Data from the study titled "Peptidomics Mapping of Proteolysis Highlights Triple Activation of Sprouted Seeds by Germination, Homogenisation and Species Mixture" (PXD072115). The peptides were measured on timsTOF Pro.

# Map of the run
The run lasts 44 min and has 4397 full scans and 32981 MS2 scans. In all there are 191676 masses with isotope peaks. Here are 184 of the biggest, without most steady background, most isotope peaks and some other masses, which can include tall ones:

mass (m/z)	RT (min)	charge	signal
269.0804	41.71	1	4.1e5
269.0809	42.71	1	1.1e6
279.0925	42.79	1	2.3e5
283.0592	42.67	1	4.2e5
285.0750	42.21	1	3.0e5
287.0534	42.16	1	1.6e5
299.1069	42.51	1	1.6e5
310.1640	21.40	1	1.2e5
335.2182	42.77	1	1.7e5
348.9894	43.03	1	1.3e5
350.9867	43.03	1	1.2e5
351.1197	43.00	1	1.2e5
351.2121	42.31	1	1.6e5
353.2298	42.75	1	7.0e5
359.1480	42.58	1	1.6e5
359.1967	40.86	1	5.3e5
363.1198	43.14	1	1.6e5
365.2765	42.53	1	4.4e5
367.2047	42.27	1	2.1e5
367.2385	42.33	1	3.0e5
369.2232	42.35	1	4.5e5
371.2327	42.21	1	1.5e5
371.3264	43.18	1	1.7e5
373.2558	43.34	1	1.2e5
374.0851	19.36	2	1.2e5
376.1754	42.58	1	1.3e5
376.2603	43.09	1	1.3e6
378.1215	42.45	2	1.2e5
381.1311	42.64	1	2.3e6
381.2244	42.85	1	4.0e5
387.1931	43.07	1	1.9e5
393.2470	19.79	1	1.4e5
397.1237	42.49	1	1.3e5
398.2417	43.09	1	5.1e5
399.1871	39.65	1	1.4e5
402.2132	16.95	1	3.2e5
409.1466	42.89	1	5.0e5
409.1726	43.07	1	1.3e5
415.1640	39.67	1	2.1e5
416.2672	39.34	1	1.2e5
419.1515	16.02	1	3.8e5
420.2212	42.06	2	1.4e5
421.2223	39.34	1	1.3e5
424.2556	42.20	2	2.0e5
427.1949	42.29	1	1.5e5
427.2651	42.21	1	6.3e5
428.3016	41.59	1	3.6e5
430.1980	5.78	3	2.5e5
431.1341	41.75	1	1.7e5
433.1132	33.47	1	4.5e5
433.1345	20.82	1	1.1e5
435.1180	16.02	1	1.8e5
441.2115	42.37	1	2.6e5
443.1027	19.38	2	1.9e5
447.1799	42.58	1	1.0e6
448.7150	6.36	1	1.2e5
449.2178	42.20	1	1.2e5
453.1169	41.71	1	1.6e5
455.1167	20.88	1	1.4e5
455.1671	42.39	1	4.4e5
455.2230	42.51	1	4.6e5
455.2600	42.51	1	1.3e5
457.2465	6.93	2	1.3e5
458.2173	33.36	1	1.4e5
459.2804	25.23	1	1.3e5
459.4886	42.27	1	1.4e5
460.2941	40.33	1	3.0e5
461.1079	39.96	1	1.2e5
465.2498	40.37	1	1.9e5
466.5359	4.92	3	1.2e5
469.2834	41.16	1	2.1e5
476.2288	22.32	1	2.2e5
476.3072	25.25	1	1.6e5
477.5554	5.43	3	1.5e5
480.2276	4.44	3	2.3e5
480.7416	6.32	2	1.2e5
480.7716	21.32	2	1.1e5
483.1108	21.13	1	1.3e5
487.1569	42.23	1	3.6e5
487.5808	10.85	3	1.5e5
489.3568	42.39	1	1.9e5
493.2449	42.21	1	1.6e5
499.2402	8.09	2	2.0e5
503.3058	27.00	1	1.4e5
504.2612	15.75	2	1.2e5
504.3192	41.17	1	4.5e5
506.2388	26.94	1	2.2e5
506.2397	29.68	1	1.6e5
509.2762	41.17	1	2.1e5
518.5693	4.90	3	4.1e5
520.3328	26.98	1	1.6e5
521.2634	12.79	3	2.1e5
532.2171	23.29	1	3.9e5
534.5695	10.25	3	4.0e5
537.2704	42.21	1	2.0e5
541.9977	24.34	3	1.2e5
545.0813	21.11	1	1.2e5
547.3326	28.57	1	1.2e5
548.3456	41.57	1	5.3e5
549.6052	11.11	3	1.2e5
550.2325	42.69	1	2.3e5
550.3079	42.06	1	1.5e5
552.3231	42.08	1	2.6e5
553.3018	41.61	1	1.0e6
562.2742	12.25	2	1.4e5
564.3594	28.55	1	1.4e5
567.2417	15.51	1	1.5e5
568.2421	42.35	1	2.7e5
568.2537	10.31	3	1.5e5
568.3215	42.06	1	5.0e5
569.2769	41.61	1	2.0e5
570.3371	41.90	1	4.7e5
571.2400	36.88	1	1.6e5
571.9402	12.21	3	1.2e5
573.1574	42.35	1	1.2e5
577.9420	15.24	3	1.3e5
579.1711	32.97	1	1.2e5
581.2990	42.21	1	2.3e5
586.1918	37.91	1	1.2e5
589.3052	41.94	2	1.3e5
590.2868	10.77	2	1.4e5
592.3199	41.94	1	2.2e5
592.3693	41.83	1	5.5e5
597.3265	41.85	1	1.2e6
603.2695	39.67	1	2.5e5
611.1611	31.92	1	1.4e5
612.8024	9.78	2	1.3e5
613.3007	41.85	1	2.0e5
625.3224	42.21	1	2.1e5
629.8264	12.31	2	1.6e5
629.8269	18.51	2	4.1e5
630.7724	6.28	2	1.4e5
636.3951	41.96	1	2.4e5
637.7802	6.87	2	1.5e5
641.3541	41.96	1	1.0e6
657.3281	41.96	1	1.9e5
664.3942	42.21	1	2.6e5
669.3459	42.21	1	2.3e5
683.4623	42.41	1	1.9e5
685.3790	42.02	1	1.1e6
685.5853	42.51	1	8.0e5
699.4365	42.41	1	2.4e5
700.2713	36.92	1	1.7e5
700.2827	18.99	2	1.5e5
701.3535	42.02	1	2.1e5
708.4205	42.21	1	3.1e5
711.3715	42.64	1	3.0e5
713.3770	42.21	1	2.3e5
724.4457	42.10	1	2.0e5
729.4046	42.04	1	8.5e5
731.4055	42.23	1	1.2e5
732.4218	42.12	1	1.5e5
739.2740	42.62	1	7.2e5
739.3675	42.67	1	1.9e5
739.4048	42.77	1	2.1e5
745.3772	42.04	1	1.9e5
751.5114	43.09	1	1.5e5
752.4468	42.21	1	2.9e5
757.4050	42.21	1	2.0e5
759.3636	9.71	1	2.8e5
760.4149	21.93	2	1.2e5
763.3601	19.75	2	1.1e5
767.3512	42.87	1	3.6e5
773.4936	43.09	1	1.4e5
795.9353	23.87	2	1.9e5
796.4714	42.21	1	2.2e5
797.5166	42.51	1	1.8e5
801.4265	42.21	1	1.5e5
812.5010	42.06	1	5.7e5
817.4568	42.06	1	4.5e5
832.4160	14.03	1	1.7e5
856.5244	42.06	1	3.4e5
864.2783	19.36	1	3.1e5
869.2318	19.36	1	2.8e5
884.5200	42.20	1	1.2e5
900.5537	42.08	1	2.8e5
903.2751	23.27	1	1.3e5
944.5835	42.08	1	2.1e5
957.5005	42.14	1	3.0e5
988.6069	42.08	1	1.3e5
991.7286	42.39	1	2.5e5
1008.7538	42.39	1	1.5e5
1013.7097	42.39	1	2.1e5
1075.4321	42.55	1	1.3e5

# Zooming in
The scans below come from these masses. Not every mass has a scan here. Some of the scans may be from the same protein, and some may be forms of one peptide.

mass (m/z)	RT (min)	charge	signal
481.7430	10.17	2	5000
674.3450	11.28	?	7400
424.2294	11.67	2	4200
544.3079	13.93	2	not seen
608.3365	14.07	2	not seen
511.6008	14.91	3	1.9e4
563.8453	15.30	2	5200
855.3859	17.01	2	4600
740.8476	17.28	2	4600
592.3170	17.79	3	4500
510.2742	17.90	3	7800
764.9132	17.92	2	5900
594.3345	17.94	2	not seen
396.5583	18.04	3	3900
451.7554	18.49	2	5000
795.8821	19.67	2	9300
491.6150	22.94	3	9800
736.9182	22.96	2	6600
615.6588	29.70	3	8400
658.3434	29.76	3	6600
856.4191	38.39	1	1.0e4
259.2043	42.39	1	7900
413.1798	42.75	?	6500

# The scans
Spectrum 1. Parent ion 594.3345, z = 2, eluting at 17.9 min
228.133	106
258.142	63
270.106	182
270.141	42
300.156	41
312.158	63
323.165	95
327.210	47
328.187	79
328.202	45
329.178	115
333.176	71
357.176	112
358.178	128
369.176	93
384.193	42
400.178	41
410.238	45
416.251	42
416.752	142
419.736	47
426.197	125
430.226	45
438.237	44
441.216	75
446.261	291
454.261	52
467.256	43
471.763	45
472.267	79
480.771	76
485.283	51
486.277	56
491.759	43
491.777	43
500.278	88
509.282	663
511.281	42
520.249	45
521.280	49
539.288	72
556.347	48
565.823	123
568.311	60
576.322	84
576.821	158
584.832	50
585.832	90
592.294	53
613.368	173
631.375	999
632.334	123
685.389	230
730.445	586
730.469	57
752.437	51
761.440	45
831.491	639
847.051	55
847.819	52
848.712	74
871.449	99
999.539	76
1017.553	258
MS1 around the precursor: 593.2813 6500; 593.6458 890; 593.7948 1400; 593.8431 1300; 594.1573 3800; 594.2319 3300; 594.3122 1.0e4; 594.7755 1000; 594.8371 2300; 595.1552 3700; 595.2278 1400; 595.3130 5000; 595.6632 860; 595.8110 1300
Putative IDs:
1. GIGETVGKLGEK - 99%
Fragment matches: [(228.133, "b3"), (258.142, "y2-H2O"), (300.156, "internal IGE"), (333.176, "y3"), (357.176, "b4"), (416.251, "y8²⁺"), (419.736, "b9-NH3²⁺"), (446.261, "y4"), (471.763, "y9-H2O²⁺"), (480.771, "y9²⁺"), (500.278, "y10-H2O²⁺"), (509.282, "y10²⁺"), (521.280, "b11²⁺"), (556.347, "y5-H2O"), (565.823, "y11²⁺"), (613.368, "y6-H2O"), (631.375, "y6"), (730.445, "y7"), (831.491, "y8"), (999.539, "y10-H2O"), (1017.553, "y10")]

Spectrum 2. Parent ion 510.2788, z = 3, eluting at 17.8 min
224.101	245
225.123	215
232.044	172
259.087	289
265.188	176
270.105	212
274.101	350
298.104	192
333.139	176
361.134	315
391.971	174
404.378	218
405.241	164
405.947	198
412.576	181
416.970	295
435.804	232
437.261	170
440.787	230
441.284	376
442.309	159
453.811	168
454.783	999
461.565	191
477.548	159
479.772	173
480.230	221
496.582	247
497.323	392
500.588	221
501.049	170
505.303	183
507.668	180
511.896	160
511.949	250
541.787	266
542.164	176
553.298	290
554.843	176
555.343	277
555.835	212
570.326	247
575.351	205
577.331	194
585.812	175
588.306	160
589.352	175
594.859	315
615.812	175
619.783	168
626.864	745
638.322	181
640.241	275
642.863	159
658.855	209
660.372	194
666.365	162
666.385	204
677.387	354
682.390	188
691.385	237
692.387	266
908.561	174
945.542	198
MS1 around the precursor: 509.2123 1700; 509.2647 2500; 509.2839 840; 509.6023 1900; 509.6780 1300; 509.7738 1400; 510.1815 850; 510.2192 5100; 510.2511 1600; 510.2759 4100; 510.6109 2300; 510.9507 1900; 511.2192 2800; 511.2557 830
Putative IDs:
1. VKKPIENVISSGEE - 65%
Fragment matches: [(405.241, "b7²⁺"), (454.783, "b8²⁺"), (554.843, "b10²⁺"), (589.352, "b11-H2O²⁺"), (626.864, "b12²⁺"), (682.390, "b13-H2O²⁺"), (691.385, "b13²⁺"), (908.561, "b8")]

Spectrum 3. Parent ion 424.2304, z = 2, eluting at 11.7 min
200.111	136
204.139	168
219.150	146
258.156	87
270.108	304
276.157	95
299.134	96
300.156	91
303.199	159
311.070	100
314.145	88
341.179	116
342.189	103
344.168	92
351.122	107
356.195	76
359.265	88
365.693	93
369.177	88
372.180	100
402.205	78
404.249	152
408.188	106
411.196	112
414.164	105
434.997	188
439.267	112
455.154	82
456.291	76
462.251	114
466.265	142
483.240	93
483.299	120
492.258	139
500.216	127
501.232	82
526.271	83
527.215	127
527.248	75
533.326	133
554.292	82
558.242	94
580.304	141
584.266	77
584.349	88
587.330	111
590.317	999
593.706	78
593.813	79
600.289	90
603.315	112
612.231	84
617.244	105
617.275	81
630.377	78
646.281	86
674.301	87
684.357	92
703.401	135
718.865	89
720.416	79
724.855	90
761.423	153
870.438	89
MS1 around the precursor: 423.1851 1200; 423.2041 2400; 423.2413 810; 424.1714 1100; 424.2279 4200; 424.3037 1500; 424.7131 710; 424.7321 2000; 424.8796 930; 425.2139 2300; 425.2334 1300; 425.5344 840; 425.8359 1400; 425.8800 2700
Putative IDs:
1. SGIGETVGK - 99%
Fragment matches: [(303.199, "y3"), (404.249, "y4"), (527.248, "b6-H2O"), (590.317, "y6"), (703.401, "y7")]

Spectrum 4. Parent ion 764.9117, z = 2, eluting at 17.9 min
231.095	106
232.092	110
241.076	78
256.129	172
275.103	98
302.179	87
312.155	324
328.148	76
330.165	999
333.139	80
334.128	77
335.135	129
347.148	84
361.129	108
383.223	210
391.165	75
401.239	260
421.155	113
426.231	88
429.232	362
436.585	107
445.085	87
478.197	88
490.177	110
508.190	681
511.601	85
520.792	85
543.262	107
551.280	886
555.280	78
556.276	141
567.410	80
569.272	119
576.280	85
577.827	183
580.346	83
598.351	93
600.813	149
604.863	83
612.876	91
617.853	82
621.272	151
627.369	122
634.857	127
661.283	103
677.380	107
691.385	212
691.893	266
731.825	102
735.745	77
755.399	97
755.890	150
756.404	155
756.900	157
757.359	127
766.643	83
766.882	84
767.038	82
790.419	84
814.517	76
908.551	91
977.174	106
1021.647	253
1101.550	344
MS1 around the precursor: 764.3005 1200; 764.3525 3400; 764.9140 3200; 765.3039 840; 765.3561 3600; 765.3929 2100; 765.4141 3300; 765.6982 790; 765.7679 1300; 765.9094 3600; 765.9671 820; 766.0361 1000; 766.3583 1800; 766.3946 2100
Putative IDs:
1. VKKPIENVISSGEE - 90%
Fragment matches: [(334.128, "y3"), (421.155, "y4"), (490.177, "y5-H2O"), (508.190, "y5"), (598.351, "b11²⁺"), (617.853, "b12-H2O²⁺"), (621.272, "y6"), (691.385, "b13²⁺"), (756.404, "precursor-NH3²⁺"), (756.900, "precursor-NH3²⁺ iso1"), (908.551, "b8"), (1021.647, "b9")]

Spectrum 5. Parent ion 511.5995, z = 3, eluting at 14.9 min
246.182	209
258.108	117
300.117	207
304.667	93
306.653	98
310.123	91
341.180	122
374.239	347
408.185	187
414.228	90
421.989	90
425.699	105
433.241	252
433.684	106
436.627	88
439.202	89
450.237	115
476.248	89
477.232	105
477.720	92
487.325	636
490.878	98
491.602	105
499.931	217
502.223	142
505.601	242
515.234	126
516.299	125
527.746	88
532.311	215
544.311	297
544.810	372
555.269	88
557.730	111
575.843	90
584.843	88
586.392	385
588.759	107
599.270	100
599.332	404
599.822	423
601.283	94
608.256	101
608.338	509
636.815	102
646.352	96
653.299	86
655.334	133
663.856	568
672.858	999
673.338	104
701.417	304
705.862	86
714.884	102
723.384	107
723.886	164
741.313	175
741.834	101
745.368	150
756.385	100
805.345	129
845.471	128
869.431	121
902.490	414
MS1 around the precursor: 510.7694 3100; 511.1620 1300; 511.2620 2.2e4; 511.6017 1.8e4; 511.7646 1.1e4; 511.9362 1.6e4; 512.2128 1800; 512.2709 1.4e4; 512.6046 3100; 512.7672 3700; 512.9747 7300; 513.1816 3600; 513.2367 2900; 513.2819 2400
Putative IDs:
1. STEQGKGGSDVLGAVK - 99%
Fragment matches: [(246.182, "y2"), (258.108, "internal EQ"), (300.117, "b3-H2O"), (374.239, "y4"), (408.185, "b9-NH3²⁺"), (414.228, "y9-H2O²⁺"), (487.325, "y5"), (505.601, "precursor-H2O³⁺"), (515.234, "b11-NH3²⁺"), (544.311, "y12²⁺"), (544.810, "y12²⁺ iso1"), (586.392, "y6"), (599.332, "y13-H2O²⁺"), (599.822, "y13-NH3²⁺"), (608.338, "y13²⁺"), (663.856, "y14-H2O²⁺"), (672.858, "y14²⁺"), (701.417, "y7"), (723.384, "y15²⁺"), (723.886, "y15²⁺ iso1"), (845.471, "y9"), (902.490, "y10")]

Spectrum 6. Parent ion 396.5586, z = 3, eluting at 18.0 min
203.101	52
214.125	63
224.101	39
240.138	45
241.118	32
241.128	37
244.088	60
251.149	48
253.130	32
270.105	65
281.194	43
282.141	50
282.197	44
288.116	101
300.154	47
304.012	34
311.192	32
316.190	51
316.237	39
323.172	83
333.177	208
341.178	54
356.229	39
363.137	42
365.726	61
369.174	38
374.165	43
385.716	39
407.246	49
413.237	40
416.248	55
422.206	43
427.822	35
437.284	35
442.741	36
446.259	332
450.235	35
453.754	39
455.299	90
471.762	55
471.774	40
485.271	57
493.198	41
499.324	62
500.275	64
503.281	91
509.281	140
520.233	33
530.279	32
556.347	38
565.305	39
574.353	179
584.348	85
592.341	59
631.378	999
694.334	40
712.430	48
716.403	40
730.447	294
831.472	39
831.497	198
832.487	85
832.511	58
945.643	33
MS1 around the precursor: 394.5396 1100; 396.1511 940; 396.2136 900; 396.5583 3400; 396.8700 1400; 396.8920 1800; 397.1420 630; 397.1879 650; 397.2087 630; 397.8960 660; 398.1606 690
The same neutral mass as scan 1, in a different charge state and at about the same time. Recurring here: that scan's y3, y4, y6, y7, y8, y8²⁺ and y10²⁺.
Putative IDs:
1. GIGETVGKLGEK - 99%
Fragment matches: [(282.141, "internal IGE-H2O"), (288.116, "internal GET"), (300.154, "internal IGE"), (316.190, "y6²⁺"), (333.177, "y3"), (356.229, "internal GKLG"), (365.726, "y7²⁺"), (407.246, "y8-H2O²⁺"), (416.248, "y8²⁺"), (446.259, "y4"), (471.762, "y9-H2O²⁺"), (500.275, "y10-H2O²⁺"), (509.281, "y10²⁺"), (556.347, "y5-H2O"), (574.353, "y5"), (631.378, "y6"), (712.430, "y7-H2O"), (730.447, "y7"), (831.497, "y8")]

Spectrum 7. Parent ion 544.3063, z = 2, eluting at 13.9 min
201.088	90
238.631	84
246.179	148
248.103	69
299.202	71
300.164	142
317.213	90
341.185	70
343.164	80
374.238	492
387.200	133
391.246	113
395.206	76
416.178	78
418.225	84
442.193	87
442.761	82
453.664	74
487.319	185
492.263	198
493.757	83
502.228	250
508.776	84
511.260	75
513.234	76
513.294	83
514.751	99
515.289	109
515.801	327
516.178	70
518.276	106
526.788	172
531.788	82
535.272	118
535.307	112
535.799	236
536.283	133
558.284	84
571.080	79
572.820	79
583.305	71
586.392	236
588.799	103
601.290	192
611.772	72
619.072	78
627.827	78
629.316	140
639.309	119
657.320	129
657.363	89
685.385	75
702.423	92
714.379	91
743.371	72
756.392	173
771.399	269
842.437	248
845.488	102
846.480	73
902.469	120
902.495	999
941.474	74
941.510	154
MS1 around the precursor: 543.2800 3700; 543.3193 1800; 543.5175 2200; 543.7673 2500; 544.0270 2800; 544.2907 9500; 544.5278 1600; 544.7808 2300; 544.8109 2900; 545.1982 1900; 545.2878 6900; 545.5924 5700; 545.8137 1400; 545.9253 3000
Compared with scan 5, the neutral mass is about 445.18 Da lighter. The peaks in common include that scan's y2, y4, y5, y6, y9 and y10.
Putative IDs:
1. GKGGSDVLGAVK - 99%
Fragment matches: [(246.179, "y2"), (300.164, "b4"), (317.213, "y3"), (374.238, "y4"), (387.200, "b5"), (487.319, "y5"), (502.228, "b6"), (515.801, "y11²⁺"), (535.307, "precursor-H2O²⁺"), (535.799, "precursor-NH3²⁺"), (586.392, "y6"), (601.290, "b7"), (714.379, "b8"), (771.399, "b9"), (842.437, "b10"), (845.488, "y9"), (902.495, "y10"), (941.510, "b11")]

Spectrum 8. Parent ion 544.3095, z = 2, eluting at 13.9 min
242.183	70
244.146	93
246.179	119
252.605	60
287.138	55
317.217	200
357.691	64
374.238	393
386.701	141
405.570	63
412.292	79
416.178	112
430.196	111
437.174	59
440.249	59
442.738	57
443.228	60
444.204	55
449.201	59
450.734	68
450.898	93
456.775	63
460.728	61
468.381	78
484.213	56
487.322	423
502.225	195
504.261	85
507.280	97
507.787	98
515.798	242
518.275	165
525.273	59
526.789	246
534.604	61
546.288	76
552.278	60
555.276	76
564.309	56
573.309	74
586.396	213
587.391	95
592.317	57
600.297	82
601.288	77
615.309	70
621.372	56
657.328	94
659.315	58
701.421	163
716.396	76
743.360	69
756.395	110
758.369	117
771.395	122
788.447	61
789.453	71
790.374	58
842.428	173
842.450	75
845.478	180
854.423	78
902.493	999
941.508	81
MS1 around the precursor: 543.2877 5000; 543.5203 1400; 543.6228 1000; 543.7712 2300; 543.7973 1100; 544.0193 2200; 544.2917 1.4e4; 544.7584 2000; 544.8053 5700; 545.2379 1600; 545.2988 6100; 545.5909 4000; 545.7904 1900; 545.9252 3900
The same precursor as scan 7 and at about the same time. The peaks in common include that scan's y2, y3, y4, y5, y6, y9, y10 and y11²⁺.
Putative IDs:
1. GKGGSDVLGAVK - 99%
Fragment matches: [(246.179, "y2"), (317.217, "y3"), (357.691, "b8²⁺"), (374.238, "y4"), (442.738, "y10-H2O²⁺"), (484.213, "b6-H2O"), (487.322, "y5"), (502.225, "b6"), (507.280, "y11-NH3²⁺"), (515.798, "y11²⁺"), (586.396, "y6"), (601.288, "b7"), (701.421, "y7"), (771.395, "b9"), (788.447, "y8"), (842.428, "b10"), (845.478, "y9"), (902.493, "y10"), (941.508, "b11")]

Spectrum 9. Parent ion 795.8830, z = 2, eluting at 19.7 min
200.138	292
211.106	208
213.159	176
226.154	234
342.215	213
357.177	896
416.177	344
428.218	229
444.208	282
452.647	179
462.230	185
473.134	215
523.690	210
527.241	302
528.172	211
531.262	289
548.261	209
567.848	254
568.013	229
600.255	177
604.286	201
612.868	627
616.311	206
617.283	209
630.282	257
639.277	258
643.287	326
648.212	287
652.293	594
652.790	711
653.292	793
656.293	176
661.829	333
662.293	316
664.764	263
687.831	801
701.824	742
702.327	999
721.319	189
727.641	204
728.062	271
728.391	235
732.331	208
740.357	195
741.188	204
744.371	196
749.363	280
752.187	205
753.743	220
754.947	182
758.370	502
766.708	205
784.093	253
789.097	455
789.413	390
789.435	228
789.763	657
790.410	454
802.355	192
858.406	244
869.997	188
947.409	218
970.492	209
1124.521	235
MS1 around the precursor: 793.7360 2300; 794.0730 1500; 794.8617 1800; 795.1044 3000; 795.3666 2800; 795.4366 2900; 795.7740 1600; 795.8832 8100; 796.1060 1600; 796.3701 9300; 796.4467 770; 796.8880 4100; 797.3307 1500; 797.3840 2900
Putative IDs:
1. NLESTEQGKGGSDVLG - 90%
Fragment matches: [(200.138, "a2"), (211.106, "b2-NH3"), (357.177, "b3"), (416.177, "internal TEQG"), (444.208, "b4"), (527.241, "b5-H2O"), (604.286, "y7"), (643.287, "b13-H2O²⁺"), (652.293, "b13²⁺"), (652.790, "b13²⁺ iso1"), (653.292, "b13²⁺ iso2"), (656.293, "b6-H2O"), (701.824, "b14²⁺"), (702.327, "b14²⁺ iso1"), (749.363, "b15-H2O²⁺"), (758.370, "b15²⁺"), (789.413, "y9"), (802.355, "b7")]

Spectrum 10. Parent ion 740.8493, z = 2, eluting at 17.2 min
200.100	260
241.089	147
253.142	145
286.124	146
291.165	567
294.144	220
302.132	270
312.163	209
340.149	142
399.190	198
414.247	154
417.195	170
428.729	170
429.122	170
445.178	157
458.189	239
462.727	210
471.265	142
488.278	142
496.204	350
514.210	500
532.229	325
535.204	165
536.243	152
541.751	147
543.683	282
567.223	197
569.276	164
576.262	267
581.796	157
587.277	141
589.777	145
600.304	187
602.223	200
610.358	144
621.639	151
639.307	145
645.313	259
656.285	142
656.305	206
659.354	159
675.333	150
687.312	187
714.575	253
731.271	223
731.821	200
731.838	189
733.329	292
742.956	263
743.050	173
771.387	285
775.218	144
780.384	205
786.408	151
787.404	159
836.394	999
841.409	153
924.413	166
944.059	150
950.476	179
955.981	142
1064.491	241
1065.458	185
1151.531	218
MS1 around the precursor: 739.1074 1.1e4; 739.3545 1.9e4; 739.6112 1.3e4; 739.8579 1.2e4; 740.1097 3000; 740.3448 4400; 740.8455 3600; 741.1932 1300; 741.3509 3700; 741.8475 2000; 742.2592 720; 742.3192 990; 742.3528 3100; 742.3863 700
Putative IDs:
1. ETVSDIGNNM[+15.9949]IKSG - 65%
Fragment matches: [(291.165, "y3"), (302.132, "internal VSD"), (399.190, "b4-H2O"), (417.195, "b4"), (514.210, "b5-H2O"), (532.229, "b5"), (576.262, "y11²⁺"), (645.313, "b6"), (731.838, "precursor-H2O²⁺"), (836.394, "y8"), (1064.491, "y10"), (1151.531, "y11")]

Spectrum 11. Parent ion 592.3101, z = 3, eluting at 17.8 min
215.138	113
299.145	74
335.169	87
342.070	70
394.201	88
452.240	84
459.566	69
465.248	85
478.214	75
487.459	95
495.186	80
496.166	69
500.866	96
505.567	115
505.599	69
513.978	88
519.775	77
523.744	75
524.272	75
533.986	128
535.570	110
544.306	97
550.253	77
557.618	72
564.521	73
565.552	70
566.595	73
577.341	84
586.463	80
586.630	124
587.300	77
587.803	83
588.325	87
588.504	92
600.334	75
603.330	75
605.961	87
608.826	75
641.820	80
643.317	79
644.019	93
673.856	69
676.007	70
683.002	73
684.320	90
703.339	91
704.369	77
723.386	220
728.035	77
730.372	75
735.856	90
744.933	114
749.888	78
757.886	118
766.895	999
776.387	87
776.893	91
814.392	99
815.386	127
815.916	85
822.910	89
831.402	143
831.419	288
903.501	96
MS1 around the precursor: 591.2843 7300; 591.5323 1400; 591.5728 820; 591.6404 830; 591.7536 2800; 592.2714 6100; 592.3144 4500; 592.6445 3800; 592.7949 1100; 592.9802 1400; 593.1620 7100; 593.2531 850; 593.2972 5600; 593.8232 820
Putative IDs:
1. LESTEQGKGGSDVLGAVK - 60%
Fragment matches: [(215.138, "a2"), (544.306, "y12²⁺"), (586.630, "precursor-NH3³⁺"), (723.386, "y15²⁺"), (757.886, "y16-H2O²⁺"), (766.895, "y16²⁺"), (822.910, "y17-NH3²⁺"), (831.419, "y17²⁺")]

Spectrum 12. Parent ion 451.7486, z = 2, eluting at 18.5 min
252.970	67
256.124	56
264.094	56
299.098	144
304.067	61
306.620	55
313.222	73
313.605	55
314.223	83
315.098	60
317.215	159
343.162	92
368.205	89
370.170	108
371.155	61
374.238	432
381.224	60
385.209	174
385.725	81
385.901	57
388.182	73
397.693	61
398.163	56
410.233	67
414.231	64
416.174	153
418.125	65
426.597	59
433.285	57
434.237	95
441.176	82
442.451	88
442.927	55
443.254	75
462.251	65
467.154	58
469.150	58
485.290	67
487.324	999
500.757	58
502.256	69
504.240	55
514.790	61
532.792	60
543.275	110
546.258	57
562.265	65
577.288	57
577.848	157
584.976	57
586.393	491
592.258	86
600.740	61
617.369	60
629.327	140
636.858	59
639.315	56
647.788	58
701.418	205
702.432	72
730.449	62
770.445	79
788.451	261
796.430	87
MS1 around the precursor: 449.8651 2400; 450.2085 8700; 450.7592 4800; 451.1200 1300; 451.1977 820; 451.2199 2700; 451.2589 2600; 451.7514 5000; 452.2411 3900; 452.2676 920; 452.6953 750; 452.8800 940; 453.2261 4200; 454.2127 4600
Against scan 7, this peptide measures about 185.12 Da lighter. Recurring here: that scan's y3, y4, y5 and y6. Moved by the same mass: that scan's b7 to 416.174 (b5 here).
Putative IDs:
1. GGSDVLGAVK - 99%
Fragment matches: [(299.098, "b4-H2O"), (317.215, "y3"), (374.238, "y4"), (385.209, "internal DVLG"), (385.725, "y8-H2O²⁺"), (388.182, "a5"), (398.163, "b5-H2O"), (414.231, "y9-H2O²⁺"), (416.174, "b5"), (487.324, "y5"), (586.393, "y6"), (639.315, "b8-H2O"), (701.418, "y7"), (770.445, "y8-H2O"), (788.451, "y8")]

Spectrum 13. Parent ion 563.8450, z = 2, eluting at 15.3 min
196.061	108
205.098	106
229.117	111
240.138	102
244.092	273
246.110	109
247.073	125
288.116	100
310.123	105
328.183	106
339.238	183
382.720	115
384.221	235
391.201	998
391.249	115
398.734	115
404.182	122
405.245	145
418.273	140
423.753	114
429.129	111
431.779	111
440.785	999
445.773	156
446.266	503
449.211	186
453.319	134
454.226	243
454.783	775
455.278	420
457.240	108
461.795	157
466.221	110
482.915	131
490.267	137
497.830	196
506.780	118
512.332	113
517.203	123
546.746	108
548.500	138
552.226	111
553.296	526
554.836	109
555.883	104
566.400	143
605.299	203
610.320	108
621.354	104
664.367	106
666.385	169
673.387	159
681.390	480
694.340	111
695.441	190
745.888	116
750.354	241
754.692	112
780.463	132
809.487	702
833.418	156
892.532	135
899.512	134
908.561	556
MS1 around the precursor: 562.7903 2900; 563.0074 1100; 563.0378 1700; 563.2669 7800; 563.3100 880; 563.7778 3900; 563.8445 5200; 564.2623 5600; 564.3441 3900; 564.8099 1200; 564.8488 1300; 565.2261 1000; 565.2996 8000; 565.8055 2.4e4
Putative IDs:
1. VKKPIENVIS - 99%
Fragment matches: [(339.238, "b3-NH3"), (405.245, "b7²⁺"), (445.773, "b8-H2O²⁺"), (446.266, "b8-NH3²⁺"), (453.319, "b4"), (454.226, "internal PIEN"), (454.783, "b8²⁺"), (553.296, "internal PIENV"), (554.836, "precursor-H2O²⁺"), (566.400, "b5"), (666.385, "internal PIENVI"), (695.441, "b6"), (809.487, "b7"), (899.512, "y8"), (908.561, "b8")]

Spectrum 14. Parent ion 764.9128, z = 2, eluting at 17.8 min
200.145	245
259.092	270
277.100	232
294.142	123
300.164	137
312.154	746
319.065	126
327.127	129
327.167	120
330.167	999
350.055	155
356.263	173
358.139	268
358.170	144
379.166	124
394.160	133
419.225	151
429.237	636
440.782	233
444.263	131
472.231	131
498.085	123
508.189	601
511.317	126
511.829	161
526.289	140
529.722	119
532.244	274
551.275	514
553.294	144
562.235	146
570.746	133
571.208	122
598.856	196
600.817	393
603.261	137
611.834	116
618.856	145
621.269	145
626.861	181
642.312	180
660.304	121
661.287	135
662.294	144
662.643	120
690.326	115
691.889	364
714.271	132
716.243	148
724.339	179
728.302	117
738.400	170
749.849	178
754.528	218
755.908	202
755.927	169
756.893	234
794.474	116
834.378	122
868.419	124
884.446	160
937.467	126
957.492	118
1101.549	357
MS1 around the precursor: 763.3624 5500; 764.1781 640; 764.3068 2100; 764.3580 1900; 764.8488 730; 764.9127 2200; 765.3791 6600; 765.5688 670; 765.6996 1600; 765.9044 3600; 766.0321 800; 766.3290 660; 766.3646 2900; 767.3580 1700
Putative IDs:
1. VKKPIENVISSGEE - 35%
Fragment matches: [(259.092, "y2-H2O"), (277.100, "y2"), (356.263, "b3"), (508.189, "y5"), (511.317, "b9²⁺"), (603.261, "y6-H2O"), (621.269, "y6"), (626.861, "b12²⁺"), (755.908, "precursor-H2O²⁺"), (834.378, "y8")]

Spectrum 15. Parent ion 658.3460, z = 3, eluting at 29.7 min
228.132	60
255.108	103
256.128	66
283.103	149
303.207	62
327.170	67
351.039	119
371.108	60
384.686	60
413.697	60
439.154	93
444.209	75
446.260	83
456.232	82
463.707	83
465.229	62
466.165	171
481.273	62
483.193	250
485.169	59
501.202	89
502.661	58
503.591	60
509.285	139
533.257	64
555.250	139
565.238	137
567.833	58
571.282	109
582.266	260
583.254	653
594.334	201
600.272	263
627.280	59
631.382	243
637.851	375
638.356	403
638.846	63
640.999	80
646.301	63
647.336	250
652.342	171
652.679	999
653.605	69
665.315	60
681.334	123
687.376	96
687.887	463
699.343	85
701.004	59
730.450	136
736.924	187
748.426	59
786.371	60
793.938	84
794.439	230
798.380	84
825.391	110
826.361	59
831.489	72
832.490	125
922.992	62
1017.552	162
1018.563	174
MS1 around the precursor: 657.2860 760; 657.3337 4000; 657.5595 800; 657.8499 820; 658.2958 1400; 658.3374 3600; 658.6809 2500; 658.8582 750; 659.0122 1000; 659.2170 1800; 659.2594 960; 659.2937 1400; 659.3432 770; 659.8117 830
Relative to scan 1, the neutral mass is about 785.36 Da heavier. Recurring here: scan 1's y4, y6, y7, y8, y10 and y10²⁺.
Putative IDs:
1. QGGGSNVVSGIGETVGKLGEK - 99%
Fragment matches: [(283.103, "b4-NH3"), (446.260, "y4"), (483.193, "b6-H2O"), (501.202, "b6"), (509.285, "y10²⁺"), (582.266, "b7-H2O"), (583.254, "b7-NH3"), (594.334, "y12²⁺"), (600.272, "b7"), (631.382, "y6"), (637.851, "y13²⁺"), (638.356, "y13²⁺ iso1"), (652.342, "precursor-H2O³⁺"), (652.679, "precursor-NH3³⁺"), (681.334, "b8-H2O"), (687.376, "y14²⁺"), (699.343, "b8"), (730.450, "y7"), (736.924, "y15²⁺"), (786.371, "b9"), (793.938, "y16²⁺"), (825.391, "b10-H2O"), (826.361, "b10-NH3"), (831.489, "y8"), (922.992, "y20²⁺"), (1017.552, "y10"), (1018.563, "y10 iso1")]

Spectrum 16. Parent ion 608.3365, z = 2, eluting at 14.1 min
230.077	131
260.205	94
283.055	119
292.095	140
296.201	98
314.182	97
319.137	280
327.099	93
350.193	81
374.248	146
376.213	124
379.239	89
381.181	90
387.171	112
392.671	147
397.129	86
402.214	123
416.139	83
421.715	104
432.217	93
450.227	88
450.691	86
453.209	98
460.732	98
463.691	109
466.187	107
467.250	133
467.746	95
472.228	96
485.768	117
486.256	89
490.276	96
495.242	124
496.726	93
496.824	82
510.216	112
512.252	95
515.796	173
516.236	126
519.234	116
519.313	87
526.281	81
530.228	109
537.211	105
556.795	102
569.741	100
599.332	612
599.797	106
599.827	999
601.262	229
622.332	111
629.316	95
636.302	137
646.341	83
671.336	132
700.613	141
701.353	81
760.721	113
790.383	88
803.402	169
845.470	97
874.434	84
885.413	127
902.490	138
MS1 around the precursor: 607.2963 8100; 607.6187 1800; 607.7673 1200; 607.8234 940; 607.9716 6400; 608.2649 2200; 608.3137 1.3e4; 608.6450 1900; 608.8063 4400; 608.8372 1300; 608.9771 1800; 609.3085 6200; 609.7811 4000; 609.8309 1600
Relative to scan 8, the neutral mass is about 128.05 Da heavier. The peaks in common include that scan's y9, y10 and y11²⁺. Moved by the same mass, divided by the ion's charge: scan 8's b8²⁺ to 421.715 (b9²⁺ here).
Putative IDs:
1. QGKGGSDVLGAVK - 65%
Fragment matches: [(314.182, "b3"), (421.715, "b9²⁺"), (450.227, "b10²⁺"), (515.796, "y11²⁺"), (526.281, "b12-H2O²⁺"), (599.332, "precursor-H2O²⁺"), (599.827, "precursor-NH3²⁺"), (845.470, "y9"), (902.490, "y10")]

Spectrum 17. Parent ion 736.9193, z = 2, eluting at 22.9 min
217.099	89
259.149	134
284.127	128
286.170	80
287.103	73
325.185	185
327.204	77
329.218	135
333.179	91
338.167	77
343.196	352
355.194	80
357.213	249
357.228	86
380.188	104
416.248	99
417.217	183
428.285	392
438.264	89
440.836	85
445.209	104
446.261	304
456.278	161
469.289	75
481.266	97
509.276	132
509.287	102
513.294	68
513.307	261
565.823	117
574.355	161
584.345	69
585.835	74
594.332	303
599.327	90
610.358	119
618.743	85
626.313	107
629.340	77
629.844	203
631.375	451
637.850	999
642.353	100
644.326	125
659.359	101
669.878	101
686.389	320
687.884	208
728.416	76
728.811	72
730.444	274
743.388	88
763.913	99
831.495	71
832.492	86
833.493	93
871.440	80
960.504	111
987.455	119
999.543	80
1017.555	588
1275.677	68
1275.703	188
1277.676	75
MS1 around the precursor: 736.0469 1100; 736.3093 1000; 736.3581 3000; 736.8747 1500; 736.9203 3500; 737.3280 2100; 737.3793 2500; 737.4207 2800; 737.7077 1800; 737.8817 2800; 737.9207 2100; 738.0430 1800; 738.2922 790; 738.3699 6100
Relative to scan 1, the neutral mass is about 285.17 Da heavier. The peaks in common include scan 1's y4, y6, y7, y8, y8²⁺, y10, y10²⁺ and y11²⁺. Shifted by that mass: that scan's b3 to 513.307 (b6 here), b4 to 642.353 (b7 here).
Putative IDs:
1. VVSGIGETVGKLGEK - 99%
Fragment matches: [(325.185, "b4-H2O"), (333.179, "y3"), (343.196, "b4"), (357.213, "y7-NH3²⁺"), (416.248, "y8²⁺"), (428.285, "a5"), (438.264, "b5-H2O"), (446.261, "y4"), (456.278, "b5"), (509.287, "y10²⁺"), (513.307, "b6"), (565.823, "y11²⁺"), (574.355, "y5"), (594.332, "y12²⁺"), (629.340, "y13-NH3²⁺"), (631.375, "y6"), (637.850, "y13²⁺"), (642.353, "b7"), (728.416, "precursor-NH3²⁺"), (730.444, "y7"), (743.388, "b8"), (831.495, "y8"), (999.543, "y10-H2O"), (1017.555, "y10")]

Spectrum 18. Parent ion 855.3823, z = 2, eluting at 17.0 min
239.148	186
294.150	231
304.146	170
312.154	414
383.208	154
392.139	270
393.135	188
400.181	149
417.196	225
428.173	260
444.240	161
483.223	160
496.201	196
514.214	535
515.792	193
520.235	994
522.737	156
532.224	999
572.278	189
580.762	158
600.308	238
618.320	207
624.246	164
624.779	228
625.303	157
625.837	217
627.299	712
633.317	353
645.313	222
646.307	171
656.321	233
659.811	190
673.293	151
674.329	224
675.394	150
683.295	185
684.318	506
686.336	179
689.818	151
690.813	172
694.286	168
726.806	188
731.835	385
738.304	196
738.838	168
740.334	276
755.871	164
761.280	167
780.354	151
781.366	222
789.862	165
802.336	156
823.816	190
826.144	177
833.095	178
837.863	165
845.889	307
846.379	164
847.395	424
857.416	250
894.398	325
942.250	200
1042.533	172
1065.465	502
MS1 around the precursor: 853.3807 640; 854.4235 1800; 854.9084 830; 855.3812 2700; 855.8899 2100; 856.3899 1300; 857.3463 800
Putative IDs:
1. ETVSDIGNNM[+15.9949]IKSGDN - 99%
Fragment matches: [(312.154, "b3-H2O"), (392.139, "y4"), (400.181, "internal DIGN"), (417.196, "b4"), (514.214, "b5-H2O"), (520.235, "y5"), (532.224, "b5"), (580.762, "y11-H2O²⁺"), (627.299, "b6-H2O"), (633.317, "y6"), (645.313, "b6"), (659.811, "b12²⁺"), (684.318, "b7-H2O"), (690.813, "y13²⁺"), (731.835, "b14²⁺"), (740.334, "y14²⁺"), (780.354, "y7"), (846.379, "precursor-H2O²⁺"), (894.398, "y8"), (1065.465, "y10")]

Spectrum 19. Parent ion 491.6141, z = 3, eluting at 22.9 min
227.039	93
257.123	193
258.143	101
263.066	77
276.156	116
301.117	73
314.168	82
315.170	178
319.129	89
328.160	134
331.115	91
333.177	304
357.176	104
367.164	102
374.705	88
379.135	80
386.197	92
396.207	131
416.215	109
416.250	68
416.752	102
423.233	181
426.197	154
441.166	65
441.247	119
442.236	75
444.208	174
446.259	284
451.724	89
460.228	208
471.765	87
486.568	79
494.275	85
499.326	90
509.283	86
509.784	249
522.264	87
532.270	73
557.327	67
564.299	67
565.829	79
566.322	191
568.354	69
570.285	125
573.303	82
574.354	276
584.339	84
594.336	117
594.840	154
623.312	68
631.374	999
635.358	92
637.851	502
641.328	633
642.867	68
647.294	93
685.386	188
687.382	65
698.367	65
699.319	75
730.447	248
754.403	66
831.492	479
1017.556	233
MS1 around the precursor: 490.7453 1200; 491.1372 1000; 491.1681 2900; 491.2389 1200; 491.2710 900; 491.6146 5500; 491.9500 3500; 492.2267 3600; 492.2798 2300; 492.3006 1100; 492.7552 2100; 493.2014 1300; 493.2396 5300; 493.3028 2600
The same neutral mass as scan 17, in a different charge state and at about the same time. The peaks in common include scan 17's y7, y8, y8²⁺, y10, y10²⁺, y11²⁺, y12²⁺ and y13²⁺.
Putative IDs:
1. VVSGIGETVGKLGEK - 99%
Fragment matches: [(258.143, "y2-H2O"), (276.156, "y2"), (315.170, "y3-H2O"), (333.177, "y3"), (357.176, "internal GIGE"), (416.250, "y8²⁺"), (446.259, "y4"), (471.765, "y9-H2O²⁺"), (509.283, "y10²⁺"), (557.327, "y5-NH3"), (565.829, "y11²⁺"), (574.354, "y5"), (594.336, "y12²⁺"), (594.840, "y12²⁺ iso1"), (631.374, "y6"), (637.851, "y13²⁺"), (687.382, "y14²⁺"), (730.447, "y7"), (831.492, "y8"), (1017.556, "y10")]

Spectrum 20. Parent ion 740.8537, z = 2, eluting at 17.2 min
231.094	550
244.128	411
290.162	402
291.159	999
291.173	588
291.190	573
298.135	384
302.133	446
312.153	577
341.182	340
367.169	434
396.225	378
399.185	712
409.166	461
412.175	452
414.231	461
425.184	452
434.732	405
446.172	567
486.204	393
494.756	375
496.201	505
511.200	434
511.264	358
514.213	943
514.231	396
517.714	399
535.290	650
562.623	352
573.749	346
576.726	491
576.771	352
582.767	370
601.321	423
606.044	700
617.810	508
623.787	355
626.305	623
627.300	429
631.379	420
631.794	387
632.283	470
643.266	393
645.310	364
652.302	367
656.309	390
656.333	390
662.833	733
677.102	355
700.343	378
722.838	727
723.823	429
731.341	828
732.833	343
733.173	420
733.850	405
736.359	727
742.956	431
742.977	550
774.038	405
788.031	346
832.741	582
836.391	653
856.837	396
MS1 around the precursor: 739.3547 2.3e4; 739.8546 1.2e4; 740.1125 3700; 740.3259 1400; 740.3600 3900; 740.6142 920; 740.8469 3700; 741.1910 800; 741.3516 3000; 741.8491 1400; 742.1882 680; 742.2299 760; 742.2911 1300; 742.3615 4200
Putative IDs:
1. ETVSDIGNNM[+15.9949]IKSG - 30%
Fragment matches: [(231.094, "b2"), (312.153, "b3-H2O"), (399.185, "b4-H2O"), (514.213, "b5-H2O"), (627.300, "b6-H2O"), (645.310, "b6"), (836.391, "y8")]

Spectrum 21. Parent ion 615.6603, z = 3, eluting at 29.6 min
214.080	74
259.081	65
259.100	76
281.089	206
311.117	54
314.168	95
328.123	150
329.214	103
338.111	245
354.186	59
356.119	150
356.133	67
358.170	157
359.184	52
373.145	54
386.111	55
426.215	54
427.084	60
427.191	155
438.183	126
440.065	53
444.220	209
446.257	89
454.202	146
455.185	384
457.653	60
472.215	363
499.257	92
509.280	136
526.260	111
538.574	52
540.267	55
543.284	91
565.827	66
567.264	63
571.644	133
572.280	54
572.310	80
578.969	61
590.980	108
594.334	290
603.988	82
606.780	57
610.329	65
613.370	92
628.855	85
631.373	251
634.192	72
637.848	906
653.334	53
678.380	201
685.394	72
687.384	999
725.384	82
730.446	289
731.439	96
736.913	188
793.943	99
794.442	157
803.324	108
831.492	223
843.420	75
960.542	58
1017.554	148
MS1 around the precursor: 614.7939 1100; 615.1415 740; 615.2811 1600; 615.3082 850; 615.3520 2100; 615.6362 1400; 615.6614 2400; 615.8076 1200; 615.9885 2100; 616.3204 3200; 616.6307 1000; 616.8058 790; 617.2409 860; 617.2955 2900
Against scan 15, the neutral mass is about 128.06 Da lighter. Shared peaks include scan 15's y8, y10, y10²⁺, y12²⁺, y13²⁺, y14²⁺, y15²⁺ and y16²⁺. Shifted by that mass: that scan's b6 to 373.145 (b5 here), b7 to 472.215 (b6 here).
Putative IDs:
1. GGGSNVVSGIGETVGKLGEK - 99%
Fragment matches: [(259.100, "b4"), (356.119, "b5-NH3"), (358.170, "internal GSNV"), (373.145, "b5"), (444.220, "a6"), (446.257, "y4"), (454.202, "b6-H2O"), (455.185, "b6-NH3"), (472.215, "b6"), (509.280, "y10²⁺"), (565.827, "y11²⁺"), (594.334, "y12²⁺"), (613.370, "y6-H2O"), (628.855, "y13-H2O²⁺"), (631.373, "y6"), (637.848, "y13²⁺"), (678.380, "y14-H2O²⁺"), (687.384, "y14²⁺"), (730.446, "y7"), (736.913, "y15²⁺"), (793.943, "y16²⁺"), (794.442, "y16²⁺ iso1"), (831.492, "y8"), (960.542, "y9"), (1017.554, "y10")]

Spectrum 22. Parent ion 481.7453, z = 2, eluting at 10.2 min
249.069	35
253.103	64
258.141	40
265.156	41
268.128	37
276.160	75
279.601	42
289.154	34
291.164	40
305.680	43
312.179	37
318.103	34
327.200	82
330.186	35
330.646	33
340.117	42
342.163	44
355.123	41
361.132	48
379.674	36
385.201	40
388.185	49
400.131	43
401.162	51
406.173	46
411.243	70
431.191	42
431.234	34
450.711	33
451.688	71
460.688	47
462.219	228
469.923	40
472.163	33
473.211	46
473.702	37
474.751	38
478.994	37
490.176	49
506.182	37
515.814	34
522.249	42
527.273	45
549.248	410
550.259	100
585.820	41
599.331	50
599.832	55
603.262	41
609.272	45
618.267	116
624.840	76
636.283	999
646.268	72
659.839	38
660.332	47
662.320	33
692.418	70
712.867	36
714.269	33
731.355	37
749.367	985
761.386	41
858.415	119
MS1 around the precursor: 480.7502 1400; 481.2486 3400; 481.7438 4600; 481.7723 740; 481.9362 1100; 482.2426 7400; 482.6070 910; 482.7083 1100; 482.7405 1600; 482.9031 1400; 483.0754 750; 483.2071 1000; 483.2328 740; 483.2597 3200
Putative IDs:
1. NVISSGEEK - 99%
Fragment matches: [(258.141, "y2-H2O"), (276.160, "y2"), (327.200, "b3"), (361.132, "internal SSGE"), (462.219, "y4"), (549.248, "y5"), (618.267, "y6-H2O"), (636.283, "y6"), (731.355, "y7-H2O"), (749.367, "y7")]

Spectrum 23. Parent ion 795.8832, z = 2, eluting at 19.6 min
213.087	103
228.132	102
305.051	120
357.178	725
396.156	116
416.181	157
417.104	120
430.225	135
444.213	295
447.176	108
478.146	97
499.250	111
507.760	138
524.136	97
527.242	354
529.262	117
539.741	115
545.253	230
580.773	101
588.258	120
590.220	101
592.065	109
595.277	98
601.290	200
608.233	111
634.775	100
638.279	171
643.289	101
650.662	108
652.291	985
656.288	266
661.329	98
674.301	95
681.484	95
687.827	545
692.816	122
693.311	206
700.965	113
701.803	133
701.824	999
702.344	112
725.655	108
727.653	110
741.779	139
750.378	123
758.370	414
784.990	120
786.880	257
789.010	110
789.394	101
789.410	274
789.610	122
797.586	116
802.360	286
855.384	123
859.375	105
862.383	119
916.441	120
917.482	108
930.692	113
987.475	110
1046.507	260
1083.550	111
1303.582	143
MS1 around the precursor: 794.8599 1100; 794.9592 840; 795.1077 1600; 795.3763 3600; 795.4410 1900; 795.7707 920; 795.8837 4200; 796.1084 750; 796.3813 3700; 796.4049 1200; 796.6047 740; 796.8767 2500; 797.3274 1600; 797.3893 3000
The same precursor as scan 9 and at about the same time. Shared peaks include that scan's b3, b4, b7, b13²⁺, b14²⁺, b15²⁺ and y9.
Putative IDs:
1. NLESTEQGKGGSDVLG - 99%
Fragment matches: [(228.132, "b2"), (357.178, "b3"), (416.181, "internal TEQG"), (444.213, "b4"), (447.176, "internal ESTE"), (527.242, "b5-H2O"), (529.262, "y6-H2O"), (545.253, "b5"), (643.289, "b13-H2O²⁺"), (652.291, "b13²⁺"), (656.288, "b6-H2O"), (674.301, "b6"), (692.816, "b14-H2O²⁺"), (693.311, "b14-NH3²⁺"), (701.824, "b14²⁺"), (758.370, "b15²⁺"), (786.880, "precursor-H2O²⁺"), (789.410, "y9"), (802.360, "b7"), (859.375, "b8"), (917.482, "y10"), (987.475, "b9"), (1046.507, "y11"), (1303.582, "b13")]

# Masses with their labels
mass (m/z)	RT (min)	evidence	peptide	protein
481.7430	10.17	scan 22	NVISSGEEK	Seed biotin-containing protein SBP65 (A0A1S2XET4)
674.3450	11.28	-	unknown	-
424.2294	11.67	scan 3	SGIGETVGK	Seed biotin-containing protein SBP65 (A0A1S2XET4)
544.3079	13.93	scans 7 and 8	GKGGSDVLGAVK	Seed biotin-containing protein SBP65 (A0A1S2XET4)
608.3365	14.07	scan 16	QGKGGSDVLGAVK (uncertain)	Seed biotin-containing protein SBP65 (A0A1S2XET4), if the peptide is right
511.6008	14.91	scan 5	STEQGKGGSDVLGAVK	Seed biotin-containing protein SBP65 (A0A1S2XET4)
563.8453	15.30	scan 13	VKKPIENVIS	Seed biotin-containing protein SBP65 (A0A1S2XET4)
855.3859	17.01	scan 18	ETVSDIGNNM[+15.9949]IKSGDN	Seed biotin-containing protein SBP65 (A0A1S2XET4)
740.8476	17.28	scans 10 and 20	ETVSDIGNNM[+15.9949]IKSG (uncertain)	Seed biotin-containing protein SBP65 (A0A1S2XET4), if the peptide is right
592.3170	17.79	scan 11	LESTEQGKGGSDVLGAVK (uncertain)	Seed biotin-containing protein SBP65 (A0A1S2XET4), if the peptide is right
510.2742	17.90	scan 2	VKKPIENVISSGEE (uncertain)	Seed biotin-containing protein SBP65 (A0A1S2XET4), if the peptide is right
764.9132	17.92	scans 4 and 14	VKKPIENVISSGEE	Seed biotin-containing protein SBP65 (A0A1S2XET4)
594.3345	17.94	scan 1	GIGETVGKLGEK	Seed biotin-containing protein SBP65 (A0A1S2XET4)
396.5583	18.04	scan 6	GIGETVGKLGEK	Seed biotin-containing protein SBP65 (A0A1S2XET4)
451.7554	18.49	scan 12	GGSDVLGAVK	Seed biotin-containing protein SBP65 (A0A1S2XET4)
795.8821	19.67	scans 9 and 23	NLESTEQGKGGSDVLG	Seed biotin-containing protein SBP65 (A0A1S2XET4)
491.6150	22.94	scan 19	VVSGIGETVGKLGEK	Seed biotin-containing protein SBP65 (A0A1S2XET4)
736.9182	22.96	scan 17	VVSGIGETVGKLGEK	Seed biotin-containing protein SBP65 (A0A1S2XET4)
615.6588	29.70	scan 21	GGGSNVVSGIGETVGKLGEK	Seed biotin-containing protein SBP65 (A0A1S2XET4)
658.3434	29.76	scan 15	QGGGSNVVSGIGETVGKLGEK	Seed biotin-containing protein SBP65 (A0A1S2XET4)
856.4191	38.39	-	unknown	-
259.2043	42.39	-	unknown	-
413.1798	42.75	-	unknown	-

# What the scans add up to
- Scans 1, 3, 4, 5, 6, 7, 8, 9, 12, 13, 15, 17, 18, 19, 21, 22 and 23: 13 peptides of Seed biotin-containing protein SBP65 (LOC101504303, A0A1S2XET4). These scans cover residues 523-593 of its 667 residues. Scans 2, 10, 11, 14, 16 and 20 may belong here too.